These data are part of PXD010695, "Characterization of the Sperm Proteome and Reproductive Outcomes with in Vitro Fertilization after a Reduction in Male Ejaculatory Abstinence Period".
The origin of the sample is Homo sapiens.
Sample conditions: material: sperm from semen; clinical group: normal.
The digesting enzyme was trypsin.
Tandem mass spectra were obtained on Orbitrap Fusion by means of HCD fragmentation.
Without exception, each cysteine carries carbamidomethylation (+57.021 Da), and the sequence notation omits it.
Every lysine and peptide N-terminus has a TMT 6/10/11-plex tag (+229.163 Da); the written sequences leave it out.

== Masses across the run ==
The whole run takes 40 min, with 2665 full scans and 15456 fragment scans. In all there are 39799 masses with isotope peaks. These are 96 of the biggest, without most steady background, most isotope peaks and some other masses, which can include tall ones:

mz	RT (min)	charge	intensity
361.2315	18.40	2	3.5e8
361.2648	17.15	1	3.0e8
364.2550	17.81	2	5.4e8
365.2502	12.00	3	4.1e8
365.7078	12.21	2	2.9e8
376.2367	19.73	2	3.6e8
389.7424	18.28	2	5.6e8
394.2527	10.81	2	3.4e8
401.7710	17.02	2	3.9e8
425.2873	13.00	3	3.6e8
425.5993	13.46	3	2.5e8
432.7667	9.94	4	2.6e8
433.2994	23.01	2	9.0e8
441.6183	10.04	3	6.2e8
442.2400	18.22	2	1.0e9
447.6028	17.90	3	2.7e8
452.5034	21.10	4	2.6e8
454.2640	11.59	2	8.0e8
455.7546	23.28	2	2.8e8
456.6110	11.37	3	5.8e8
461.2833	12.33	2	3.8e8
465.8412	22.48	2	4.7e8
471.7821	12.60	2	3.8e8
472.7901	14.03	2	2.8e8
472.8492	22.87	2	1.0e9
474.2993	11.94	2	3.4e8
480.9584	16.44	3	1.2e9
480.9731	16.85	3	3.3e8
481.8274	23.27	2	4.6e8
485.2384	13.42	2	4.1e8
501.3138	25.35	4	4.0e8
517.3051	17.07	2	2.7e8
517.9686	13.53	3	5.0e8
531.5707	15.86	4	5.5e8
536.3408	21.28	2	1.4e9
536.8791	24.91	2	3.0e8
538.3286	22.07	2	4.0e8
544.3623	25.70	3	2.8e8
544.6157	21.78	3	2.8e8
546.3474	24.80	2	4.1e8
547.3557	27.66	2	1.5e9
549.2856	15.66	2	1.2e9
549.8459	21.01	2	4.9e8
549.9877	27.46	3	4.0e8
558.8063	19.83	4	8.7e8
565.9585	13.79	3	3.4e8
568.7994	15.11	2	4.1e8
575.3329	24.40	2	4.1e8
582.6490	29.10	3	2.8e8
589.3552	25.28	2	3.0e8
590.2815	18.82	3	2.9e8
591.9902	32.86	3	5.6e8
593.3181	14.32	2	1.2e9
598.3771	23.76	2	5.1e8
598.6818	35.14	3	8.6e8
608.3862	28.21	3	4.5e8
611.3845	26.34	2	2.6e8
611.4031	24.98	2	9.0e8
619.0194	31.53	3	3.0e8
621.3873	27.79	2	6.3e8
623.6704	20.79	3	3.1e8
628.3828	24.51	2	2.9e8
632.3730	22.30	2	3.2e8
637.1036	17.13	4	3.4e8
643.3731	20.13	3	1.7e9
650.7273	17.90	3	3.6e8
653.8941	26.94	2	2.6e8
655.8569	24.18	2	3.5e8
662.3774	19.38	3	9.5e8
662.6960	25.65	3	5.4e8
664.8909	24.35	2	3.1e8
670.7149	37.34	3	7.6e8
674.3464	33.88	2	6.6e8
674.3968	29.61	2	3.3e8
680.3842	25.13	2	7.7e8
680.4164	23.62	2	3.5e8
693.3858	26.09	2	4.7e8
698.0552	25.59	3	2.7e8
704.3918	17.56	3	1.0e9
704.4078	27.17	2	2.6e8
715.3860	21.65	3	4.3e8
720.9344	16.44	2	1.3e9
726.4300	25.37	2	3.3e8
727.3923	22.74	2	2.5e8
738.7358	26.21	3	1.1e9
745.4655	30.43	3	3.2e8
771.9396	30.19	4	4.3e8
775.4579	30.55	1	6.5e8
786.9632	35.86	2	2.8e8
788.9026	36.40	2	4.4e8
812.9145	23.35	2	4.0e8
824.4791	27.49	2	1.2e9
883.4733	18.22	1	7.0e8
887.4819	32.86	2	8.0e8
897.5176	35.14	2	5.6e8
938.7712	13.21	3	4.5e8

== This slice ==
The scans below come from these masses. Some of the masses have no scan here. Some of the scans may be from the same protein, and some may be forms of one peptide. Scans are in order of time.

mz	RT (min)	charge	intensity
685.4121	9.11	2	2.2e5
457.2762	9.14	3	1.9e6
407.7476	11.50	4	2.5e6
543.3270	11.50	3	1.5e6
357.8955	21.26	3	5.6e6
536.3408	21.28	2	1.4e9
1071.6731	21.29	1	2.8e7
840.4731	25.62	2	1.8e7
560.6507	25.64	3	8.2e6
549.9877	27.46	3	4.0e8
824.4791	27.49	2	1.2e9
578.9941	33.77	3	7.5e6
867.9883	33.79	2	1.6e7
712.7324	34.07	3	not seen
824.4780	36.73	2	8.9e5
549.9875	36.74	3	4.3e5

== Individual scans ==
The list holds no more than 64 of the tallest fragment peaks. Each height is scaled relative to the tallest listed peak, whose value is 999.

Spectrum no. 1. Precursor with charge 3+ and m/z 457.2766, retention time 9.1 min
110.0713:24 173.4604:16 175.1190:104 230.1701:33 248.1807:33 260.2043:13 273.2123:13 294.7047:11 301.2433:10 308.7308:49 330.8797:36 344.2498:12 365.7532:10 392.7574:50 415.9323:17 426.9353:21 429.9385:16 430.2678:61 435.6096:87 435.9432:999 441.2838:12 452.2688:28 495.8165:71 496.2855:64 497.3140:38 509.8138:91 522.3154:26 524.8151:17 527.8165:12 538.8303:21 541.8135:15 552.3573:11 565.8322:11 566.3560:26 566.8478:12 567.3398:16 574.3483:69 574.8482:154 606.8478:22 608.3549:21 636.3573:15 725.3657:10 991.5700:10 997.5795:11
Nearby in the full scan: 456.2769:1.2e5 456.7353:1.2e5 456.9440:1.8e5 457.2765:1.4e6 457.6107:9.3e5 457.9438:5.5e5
Best match: M[Oxidation]KNPHLR
Certainty: strong, 90%
Source protein: Ubiquitin conjugation factor E4 A (UBE4A, Q14139)
Ions assigned:
  110.0713 H immonium
  175.1190 y1
  230.1701 tag ion
  435.9432 p-CH4SO 3+
  497.3140 y6 2+
  522.3154 y4
  541.8135 b5 2+
  636.3573 y5

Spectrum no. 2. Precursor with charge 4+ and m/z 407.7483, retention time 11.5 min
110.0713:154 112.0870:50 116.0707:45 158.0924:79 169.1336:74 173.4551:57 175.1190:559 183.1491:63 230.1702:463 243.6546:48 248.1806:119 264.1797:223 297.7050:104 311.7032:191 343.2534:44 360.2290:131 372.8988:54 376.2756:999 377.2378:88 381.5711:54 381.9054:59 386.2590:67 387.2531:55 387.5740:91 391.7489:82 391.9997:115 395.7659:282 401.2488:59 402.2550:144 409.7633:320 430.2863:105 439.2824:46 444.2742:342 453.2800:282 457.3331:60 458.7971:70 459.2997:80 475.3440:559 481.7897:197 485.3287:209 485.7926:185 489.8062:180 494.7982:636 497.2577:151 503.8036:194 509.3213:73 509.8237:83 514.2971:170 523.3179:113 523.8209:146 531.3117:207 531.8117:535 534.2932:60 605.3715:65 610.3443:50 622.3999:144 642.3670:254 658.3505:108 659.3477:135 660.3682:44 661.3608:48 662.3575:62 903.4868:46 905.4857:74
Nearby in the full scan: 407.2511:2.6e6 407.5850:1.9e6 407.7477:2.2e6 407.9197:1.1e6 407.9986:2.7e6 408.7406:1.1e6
Best match: RVHPVSTM[Oxidation]VK
Certainty: very strong, 99%
Source protein: L-lactate dehydrogenase C chain (LDHC, P07864)
Ions assigned:
  110.0713 H immonium
  112.0870 R-NH3 immonium
  230.1702 tag ion
  311.7032 b3 2+
  360.2290 b4 2+
  376.2756 y1
  391.7489 p-CH4SO 4+
  391.9997 p-CH4SO 4+ iso1
  401.2488 b5-NH3 2+
  409.7633 b5 2+
  444.2742 b6-H2O 2+
  453.2800 b6 2+
  457.3331 y2-H2O
  475.3440 y2
  494.7982 b7-H2O 2+
  503.8036 b7 2+
  605.3715 b3-NH3
  622.3999 b3

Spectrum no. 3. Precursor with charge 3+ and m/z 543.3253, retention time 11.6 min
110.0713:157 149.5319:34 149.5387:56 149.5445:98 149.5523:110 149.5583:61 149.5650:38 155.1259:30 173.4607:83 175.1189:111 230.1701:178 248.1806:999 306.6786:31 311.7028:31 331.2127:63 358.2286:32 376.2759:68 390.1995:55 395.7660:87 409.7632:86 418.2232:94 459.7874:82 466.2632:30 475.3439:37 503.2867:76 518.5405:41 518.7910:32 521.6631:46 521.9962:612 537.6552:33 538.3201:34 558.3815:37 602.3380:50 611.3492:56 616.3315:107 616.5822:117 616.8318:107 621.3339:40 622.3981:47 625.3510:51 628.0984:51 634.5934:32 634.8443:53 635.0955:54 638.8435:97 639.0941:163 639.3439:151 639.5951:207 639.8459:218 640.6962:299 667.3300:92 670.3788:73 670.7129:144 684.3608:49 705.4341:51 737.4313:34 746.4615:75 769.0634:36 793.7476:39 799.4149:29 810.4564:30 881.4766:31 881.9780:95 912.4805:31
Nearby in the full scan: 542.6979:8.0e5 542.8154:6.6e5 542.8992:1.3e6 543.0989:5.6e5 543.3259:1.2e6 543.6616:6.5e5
Same neutral mass as scan 2, in a different charge state and at about the same time. Recurring here: that scan's b3, b3 2+, b5 2+, y1 and y2.
Best match: RVHPVSTM[Oxidation]VK
Certainty: strong, 85%
Source protein: L-lactate dehydrogenase C chain (LDHC, P07864)
Ions assigned:
  110.0713 H immonium
  230.1701 tag ion
  311.7028 b3 2+
  376.2759 y1
  409.7632 b5 2+
  475.3439 y2
  521.9962 p-CH4SO 3+
  537.6552 p-NH3 3+
  558.3815 y3-CH4SO
  622.3981 b3
  746.4615 y5-CH4SO
  810.4564 y5

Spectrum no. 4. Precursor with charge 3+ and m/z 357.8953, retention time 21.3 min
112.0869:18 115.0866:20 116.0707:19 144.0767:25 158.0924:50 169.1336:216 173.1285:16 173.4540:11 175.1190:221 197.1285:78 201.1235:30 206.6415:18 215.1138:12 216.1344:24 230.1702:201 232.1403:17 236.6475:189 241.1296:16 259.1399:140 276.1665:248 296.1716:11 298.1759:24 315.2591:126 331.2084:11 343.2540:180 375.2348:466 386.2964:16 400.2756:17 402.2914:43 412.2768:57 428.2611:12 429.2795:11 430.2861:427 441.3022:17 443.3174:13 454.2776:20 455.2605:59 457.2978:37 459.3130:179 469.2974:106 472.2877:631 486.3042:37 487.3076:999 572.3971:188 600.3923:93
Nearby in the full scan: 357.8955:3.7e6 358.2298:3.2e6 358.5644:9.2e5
Best match: ISGLPVTR
Certainty: very strong, 99%
Source protein: L-lactate dehydrogenase C chain (LDHC, P07864)
Ions assigned:
  112.0869 R-NH3 immonium
  158.0924 y1-NH3
  169.1336 int. PV-CO
  173.1285 int. VT-CO
  175.1190 y1
  197.1285 int. PV
  201.1235 int. VT
  230.1702 tag ion
  236.6475 y4 2+
  259.1399 y2-NH3
  276.1665 y2
  298.1759 int. PVT
  315.2591 a1
  343.2540 b1
  375.2348 y3
  402.2914 a2
  412.2768 b2-H2O
  430.2861 b2
  454.2776 y4-H2O
  455.2605 y4-NH3
  459.3130 a3
  469.2974 b3-H2O
  472.2877 y4
  487.3076 b3
  572.3971 a4
  600.3923 b4

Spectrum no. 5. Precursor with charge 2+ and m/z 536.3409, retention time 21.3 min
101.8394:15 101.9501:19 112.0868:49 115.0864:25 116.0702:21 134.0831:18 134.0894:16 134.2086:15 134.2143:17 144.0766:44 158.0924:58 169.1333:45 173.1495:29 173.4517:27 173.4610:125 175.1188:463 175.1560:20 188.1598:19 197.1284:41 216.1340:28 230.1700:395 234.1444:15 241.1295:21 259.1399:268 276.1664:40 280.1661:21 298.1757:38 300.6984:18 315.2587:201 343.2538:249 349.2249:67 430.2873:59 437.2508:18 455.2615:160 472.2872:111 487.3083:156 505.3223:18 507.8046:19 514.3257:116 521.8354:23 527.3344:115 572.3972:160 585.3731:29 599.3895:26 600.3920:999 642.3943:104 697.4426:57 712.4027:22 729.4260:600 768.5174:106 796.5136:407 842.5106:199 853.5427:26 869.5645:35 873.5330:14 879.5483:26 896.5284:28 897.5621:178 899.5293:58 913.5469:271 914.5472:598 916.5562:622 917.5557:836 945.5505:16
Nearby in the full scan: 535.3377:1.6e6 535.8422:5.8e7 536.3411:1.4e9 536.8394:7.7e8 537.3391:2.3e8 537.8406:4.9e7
Same neutral mass as scan 4, at another charge and at about the same time. The peaks in common include scan 4's b1, b2, b3, b4, y1, y2 and y4.
Best match: ISGLPVTR
Certainty: very strong, 99%
Source protein: L-lactate dehydrogenase C chain (LDHC, P07864)
Ions assigned:
  112.0868 R-NH3 immonium
  158.0924 y1-NH3
  169.1333 int. PV-CO
  175.1188 y1
  197.1284 int. PV
  230.1700 tag ion
  259.1399 y2-NH3
  276.1664 y2
  280.1661 int. PVT-H2O
  298.1757 int. PVT
  315.2587 a1
  343.2538 b1
  430.2873 b2
  455.2615 y4-NH3
  472.2872 y4
  487.3083 b3
  527.3344 p-H2O 2+
  572.3972 a4
  585.3731 y5
  600.3920 b4
  642.3943 y6
  697.4426 b5
  712.4027 y7-NH3
  729.4260 y7
  768.5174 a6
  796.5136 b6
  869.5645 a7
  879.5483 b7-H2O
  897.5621 b7

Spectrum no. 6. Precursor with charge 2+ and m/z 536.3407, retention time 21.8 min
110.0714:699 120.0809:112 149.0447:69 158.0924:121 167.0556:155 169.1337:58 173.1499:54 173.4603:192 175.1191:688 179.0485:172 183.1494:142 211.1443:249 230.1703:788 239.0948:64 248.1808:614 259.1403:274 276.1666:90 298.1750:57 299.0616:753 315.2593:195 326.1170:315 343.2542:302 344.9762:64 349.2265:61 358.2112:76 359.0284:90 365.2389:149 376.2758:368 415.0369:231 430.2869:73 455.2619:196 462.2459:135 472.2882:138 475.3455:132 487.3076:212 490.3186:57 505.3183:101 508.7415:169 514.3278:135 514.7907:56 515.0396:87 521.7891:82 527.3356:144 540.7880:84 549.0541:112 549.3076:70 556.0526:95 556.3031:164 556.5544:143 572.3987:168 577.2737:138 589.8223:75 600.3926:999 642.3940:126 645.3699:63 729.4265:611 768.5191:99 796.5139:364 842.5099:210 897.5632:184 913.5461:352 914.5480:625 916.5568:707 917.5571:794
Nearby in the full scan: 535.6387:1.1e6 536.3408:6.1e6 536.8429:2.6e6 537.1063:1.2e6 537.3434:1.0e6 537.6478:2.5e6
Same precursor as scan 5. The peaks in common include that scan's b4, b6, b7, y1, y2, y4, y6 and y7.
Best match: ISGLPVTR
Certainty: very strong, 99%
Source protein: L-lactate dehydrogenase C chain (LDHC, P07864)
Ions assigned:
  158.0924 y1-NH3
  175.1191 y1
  230.1703 tag ion
  259.1403 y2-NH3
  276.1666 y2
  298.1750 int. PVT
  315.2593 a1
  343.2542 b1
  358.2112 y3-NH3
  430.2869 b2
  455.2619 y4-NH3
  472.2882 y4
  487.3076 b3
  527.3356 p-H2O 2+
  572.3987 a4
  600.3926 b4
  642.3940 y6
  729.4265 y7
  768.5191 a6
  796.5139 b6
  897.5632 b7

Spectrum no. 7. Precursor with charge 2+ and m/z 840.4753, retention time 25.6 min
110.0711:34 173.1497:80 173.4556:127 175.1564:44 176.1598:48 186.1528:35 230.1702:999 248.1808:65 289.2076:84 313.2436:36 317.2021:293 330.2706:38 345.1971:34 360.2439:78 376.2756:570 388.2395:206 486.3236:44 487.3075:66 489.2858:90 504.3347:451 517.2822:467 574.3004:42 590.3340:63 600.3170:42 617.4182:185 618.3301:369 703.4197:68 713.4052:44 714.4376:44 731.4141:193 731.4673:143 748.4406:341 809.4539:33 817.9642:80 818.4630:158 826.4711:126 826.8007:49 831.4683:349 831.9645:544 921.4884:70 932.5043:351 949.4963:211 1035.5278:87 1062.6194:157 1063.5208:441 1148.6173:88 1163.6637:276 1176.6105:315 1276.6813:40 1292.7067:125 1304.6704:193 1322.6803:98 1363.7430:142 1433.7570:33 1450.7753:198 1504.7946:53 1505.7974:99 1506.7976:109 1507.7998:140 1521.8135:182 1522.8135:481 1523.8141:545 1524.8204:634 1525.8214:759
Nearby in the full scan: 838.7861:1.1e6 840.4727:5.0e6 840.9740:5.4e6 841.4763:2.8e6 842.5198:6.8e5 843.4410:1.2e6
Best match: SAETLW[Dioxidation]NIQK
Certainty: strong, 90%
Source protein: L-lactate dehydrogenase C chain (LDHC, P07864)
Ions assigned:
  230.1702 tag ion
  289.2076 a1
  317.2021 b1
  360.2439 a2
  376.2756 y1
  388.2395 b2
  486.3236 y2-H2O
  487.3075 y2-NH3
  489.2858 a3
  504.3347 y2
  517.2822 b3
  590.3340 a4
  600.3170 b4-H2O
  617.4182 y3
  618.3301 b4
  703.4197 a5
  713.4052 b5-H2O
  714.4376 y4-NH3
  731.4141 b5
  731.4673 y4
  831.4683 p-H2O 2+
  831.9645 p-NH3 2+
  932.5043 y5-NH3
  1035.5278 a7
  1062.6194 y6
  1063.5208 b7
  1148.6173 a8
  1163.6637 y7
  1176.6105 b8
  1276.6813 a9
  1292.7067 y8
  1304.6704 b9
  1363.7430 y9

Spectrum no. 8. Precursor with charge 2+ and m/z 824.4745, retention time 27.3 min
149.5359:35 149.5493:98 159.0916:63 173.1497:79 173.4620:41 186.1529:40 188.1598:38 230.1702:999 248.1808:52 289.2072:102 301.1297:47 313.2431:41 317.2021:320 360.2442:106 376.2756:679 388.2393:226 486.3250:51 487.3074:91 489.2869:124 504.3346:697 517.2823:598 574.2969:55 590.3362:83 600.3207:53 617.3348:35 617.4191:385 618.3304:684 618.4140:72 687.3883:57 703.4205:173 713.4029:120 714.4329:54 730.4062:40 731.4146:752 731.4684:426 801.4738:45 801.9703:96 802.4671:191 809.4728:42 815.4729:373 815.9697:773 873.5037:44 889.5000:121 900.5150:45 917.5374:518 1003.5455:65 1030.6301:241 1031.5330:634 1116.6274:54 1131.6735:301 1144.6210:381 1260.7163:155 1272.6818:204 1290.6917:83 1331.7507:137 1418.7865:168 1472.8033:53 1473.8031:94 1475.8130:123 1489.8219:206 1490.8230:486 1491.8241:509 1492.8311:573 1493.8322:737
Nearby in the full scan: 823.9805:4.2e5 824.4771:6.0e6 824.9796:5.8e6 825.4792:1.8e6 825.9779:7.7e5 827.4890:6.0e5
Compared with scan 7, the neutral mass is about 32.00 Da lighter. Shared peaks include that scan's b2, b3, b4, b5, y1, y2, y3 and y4. Moved by the same mass: scan 7's b7 to 1031.5330, b8 to 1144.6210, b9 to 1272.6818, y6 to 1030.6301, y7 to 1131.6735.
Best match: SAETLWNIQK
Certainty: very strong, 99%
Source protein: L-lactate dehydrogenase C chain (LDHC, P07864)
Ions assigned:
  159.0916 W immonium
  230.1702 tag ion
  289.2072 a1
  301.1297 int. WN
  317.2021 b1
  360.2442 a2
  376.2756 y1
  388.2393 b2
  486.3250 y2-H2O
  487.3074 y2-NH3
  489.2869 a3
  504.3346 y2
  517.2823 b3
  590.3362 a4
  600.3207 b4-H2O
  617.4191 y3
  618.3304 b4
  703.4205 a5
  713.4029 b5-H2O
  714.4329 y4-NH3
  731.4146 b5
  731.4684 y4
  815.4729 p-H2O 2+
  815.9697 p-NH3 2+
  900.5150 y5-NH3
  917.5374 y5
  1003.5455 a7
  1030.6301 y6
  1031.5330 b7
  1116.6274 a8
  1131.6735 y7
  1144.6210 b8
  1260.7163 y8
  1272.6818 b9
  1331.7507 y9

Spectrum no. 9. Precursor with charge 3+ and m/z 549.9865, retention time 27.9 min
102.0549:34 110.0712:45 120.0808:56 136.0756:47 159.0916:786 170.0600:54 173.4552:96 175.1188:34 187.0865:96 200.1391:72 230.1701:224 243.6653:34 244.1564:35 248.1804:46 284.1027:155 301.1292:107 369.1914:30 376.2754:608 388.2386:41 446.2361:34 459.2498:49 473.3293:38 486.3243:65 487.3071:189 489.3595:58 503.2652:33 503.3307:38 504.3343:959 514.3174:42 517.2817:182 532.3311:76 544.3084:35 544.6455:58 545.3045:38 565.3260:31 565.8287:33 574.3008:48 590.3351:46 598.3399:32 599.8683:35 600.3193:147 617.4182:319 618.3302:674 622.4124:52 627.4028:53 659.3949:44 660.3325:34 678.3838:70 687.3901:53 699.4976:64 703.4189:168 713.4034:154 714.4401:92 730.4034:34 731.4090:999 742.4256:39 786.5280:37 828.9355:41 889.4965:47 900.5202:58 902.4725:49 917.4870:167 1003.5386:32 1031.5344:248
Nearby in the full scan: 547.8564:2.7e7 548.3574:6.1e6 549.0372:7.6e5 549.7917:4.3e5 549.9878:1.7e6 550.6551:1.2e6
The same neutral mass as scan 8, in a different charge state. The peaks in common include that scan's b2, b3, b4, b5, b7, y1, y2 and y3.
Best match: SAETLWNIQK
Certainty: very strong, 99%
Source protein: L-lactate dehydrogenase C chain (LDHC, P07864)
Ions assigned:
  102.0549 E immonium
  159.0916 W immonium
  230.1701 tag ion
  244.1564 y2-NH3 2+
  301.1292 int. WN
  376.2754 y1
  388.2386 b2
  486.3243 y2-H2O
  487.3071 y2-NH3
  504.3343 y2
  517.2817 b3
  544.3084 p-NH3 3+
  544.6455 p-NH3 3+ iso1
  590.3351 a4
  600.3193 b4-H2O
  617.4182 y3
  618.3302 b4
  703.4189 a5
  713.4034 b5-H2O
  714.4401 y4-NH3
  731.4090 b5
  889.4965 a6
  900.5202 y5-NH3
  917.4870 b6
  1003.5386 a7
  1031.5344 b7

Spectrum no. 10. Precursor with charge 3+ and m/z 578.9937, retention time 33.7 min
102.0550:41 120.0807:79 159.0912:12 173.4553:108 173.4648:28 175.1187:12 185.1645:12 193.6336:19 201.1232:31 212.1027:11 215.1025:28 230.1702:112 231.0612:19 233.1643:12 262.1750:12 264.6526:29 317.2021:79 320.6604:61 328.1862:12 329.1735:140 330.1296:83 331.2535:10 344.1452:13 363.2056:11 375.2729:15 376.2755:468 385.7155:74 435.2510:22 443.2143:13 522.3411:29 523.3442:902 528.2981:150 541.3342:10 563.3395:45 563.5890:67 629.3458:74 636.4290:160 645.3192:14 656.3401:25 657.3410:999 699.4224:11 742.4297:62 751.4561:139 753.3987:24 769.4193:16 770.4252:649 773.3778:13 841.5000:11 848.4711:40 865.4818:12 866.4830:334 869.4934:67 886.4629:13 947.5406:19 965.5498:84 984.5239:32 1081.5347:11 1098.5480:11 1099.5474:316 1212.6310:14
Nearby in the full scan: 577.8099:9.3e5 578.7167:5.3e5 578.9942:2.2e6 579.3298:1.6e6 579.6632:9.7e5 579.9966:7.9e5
Best match: SPNELVDDLFK
Certainty: very strong, 99%
Source protein: NSFL1 cofactor p47 (NSFL1C, Q9UNZ2)
Ions assigned:
  102.0550 E immonium
  120.0807 F immonium
  212.1027 int. PN
  215.1025 int. VD
  230.1702 tag ion
  231.0612 int. DD
  262.1750 y2 2+
  317.2021 b1
  328.1862 int. LVD
  330.1296 int. VDD
  344.1452 int. DDL
  376.2755 y1
  443.2143 int. LVDD
  523.3442 y2
  528.2981 b3
  629.3458 a4
  636.4290 y3
  657.3410 b4
  742.4297 a5
  751.4561 y4
  753.3987 b5-NH3
  770.4252 b5
  841.5000 a6
  848.4711 y5-H2O
  866.4830 y5
  869.4934 b6
  947.5406 y6-H2O
  965.5498 y6
  984.5239 b7
  1081.5347 b8-H2O
  1099.5474 b8
  1212.6310 b9

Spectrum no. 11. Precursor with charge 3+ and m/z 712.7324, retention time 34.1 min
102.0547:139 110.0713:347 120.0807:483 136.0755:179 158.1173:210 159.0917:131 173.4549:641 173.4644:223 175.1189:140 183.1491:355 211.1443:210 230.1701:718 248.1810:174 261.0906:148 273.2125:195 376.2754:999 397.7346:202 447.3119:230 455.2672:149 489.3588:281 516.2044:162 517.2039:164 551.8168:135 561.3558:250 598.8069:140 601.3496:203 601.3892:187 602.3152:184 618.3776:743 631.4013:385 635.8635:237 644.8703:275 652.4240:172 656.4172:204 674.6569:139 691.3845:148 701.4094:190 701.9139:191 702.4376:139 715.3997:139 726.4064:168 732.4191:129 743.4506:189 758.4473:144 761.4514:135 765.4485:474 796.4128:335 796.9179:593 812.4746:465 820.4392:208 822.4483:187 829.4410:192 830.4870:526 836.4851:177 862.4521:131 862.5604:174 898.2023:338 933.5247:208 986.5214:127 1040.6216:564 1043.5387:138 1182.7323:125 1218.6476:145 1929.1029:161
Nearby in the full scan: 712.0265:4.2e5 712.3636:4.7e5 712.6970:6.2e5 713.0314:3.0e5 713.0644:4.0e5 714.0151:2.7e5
Best match: AILESSPIMEAFGNAK
Certainty: very strong, 99%
Source protein: Unconventional myosin-X (MYO10, Q9HD67)
Ions assigned:
  102.0547 E immonium
  120.0807 F immonium
  230.1701 tag ion
  273.2125 a1
  376.2754 y1
  447.3119 y2
  561.3558 y3
  601.3496 y4-NH3
  618.3776 y4
  656.4172 b4
  743.4506 b5
  765.4485 y5
  796.4128 y13-H2O 2+
  796.9179 y13-H2O 2+ iso1
  812.4746 b6-H2O
  830.4870 b6
  836.4851 y6
  1040.6216 b8

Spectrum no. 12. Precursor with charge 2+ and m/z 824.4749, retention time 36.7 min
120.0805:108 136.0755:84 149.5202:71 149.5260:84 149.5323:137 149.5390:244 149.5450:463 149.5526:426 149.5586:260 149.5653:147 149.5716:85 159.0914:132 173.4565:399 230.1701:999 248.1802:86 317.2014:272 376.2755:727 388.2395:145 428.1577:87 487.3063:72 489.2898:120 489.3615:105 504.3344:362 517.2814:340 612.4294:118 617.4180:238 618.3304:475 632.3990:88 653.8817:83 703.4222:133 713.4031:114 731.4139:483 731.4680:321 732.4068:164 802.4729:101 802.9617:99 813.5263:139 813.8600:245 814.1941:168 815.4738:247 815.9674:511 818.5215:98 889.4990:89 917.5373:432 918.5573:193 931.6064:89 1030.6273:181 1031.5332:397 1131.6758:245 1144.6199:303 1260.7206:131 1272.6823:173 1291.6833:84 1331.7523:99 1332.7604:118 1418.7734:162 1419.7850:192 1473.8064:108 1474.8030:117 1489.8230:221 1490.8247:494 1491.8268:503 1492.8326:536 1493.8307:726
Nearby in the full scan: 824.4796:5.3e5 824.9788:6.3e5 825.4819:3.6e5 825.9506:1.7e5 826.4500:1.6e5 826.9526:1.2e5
The same precursor as scan 8, but 9 min later. The peaks in common include scan 8's y2, y3, y4, y5, y6, y7, y8 and y9.
Best match: SAETLWNIQK
Certainty: very strong, 99%
Source protein: L-lactate dehydrogenase C chain (LDHC, P07864)
Ions assigned:
  159.0914 W immonium
  230.1701 tag ion
  317.2014 b1
  376.2755 y1
  388.2395 b2
  487.3063 y2-NH3
  489.2898 a3
  504.3344 y2
  517.2814 b3
  617.4180 y3
  618.3304 b4
  703.4222 a5
  713.4031 b5-H2O
  731.4139 b5
  731.4680 y4
  815.4738 p-H2O 2+
  815.9674 p-NH3 2+
  917.5373 y5
  1030.6273 y6
  1031.5332 b7
  1131.6758 y7
  1144.6199 b8
  1260.7206 y8
  1272.6823 b9
  1331.7523 y9
  1332.7604 y9 iso1

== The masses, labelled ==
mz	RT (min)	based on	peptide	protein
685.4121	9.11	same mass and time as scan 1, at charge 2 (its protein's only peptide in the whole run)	M[Oxidation]KNPHLR	UBE4A (rests on one peptide)
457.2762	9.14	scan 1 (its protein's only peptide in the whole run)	M[Oxidation]KNPHLR	UBE4A (rests on one peptide)
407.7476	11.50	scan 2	RVHPVSTM[Oxidation]VK	LDHC
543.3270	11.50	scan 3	RVHPVSTM[Oxidation]VK	LDHC
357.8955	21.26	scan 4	ISGLPVTR	LDHC
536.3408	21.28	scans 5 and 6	ISGLPVTR	LDHC
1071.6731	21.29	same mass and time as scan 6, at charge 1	ISGLPVTR	LDHC
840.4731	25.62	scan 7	SAETLW[Dioxidation]NIQK	LDHC
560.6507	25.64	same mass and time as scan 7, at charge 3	SAETLW[Dioxidation]NIQK	LDHC
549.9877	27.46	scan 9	SAETLWNIQK	LDHC
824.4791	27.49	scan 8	SAETLWNIQK	LDHC
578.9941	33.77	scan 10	SPNELVDDLFK	NSFL1C
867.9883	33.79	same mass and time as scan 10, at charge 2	SPNELVDDLFK	NSFL1C
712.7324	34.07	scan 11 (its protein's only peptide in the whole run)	AILESSPIMEAFGNAK	MYO10 (rests on one peptide)
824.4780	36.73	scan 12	SAETLWNIQK	LDHC
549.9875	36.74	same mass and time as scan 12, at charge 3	SAETLWNIQK	LDHC

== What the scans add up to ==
- Scans 2, 3, 4, 5, 6, 7, 8, 9 and 12: 3 peptides of L-lactate dehydrogenase C chain (LDHC, P07864). These scans cover residues 150-157, 269-278 and 319-328 of its 332 residues.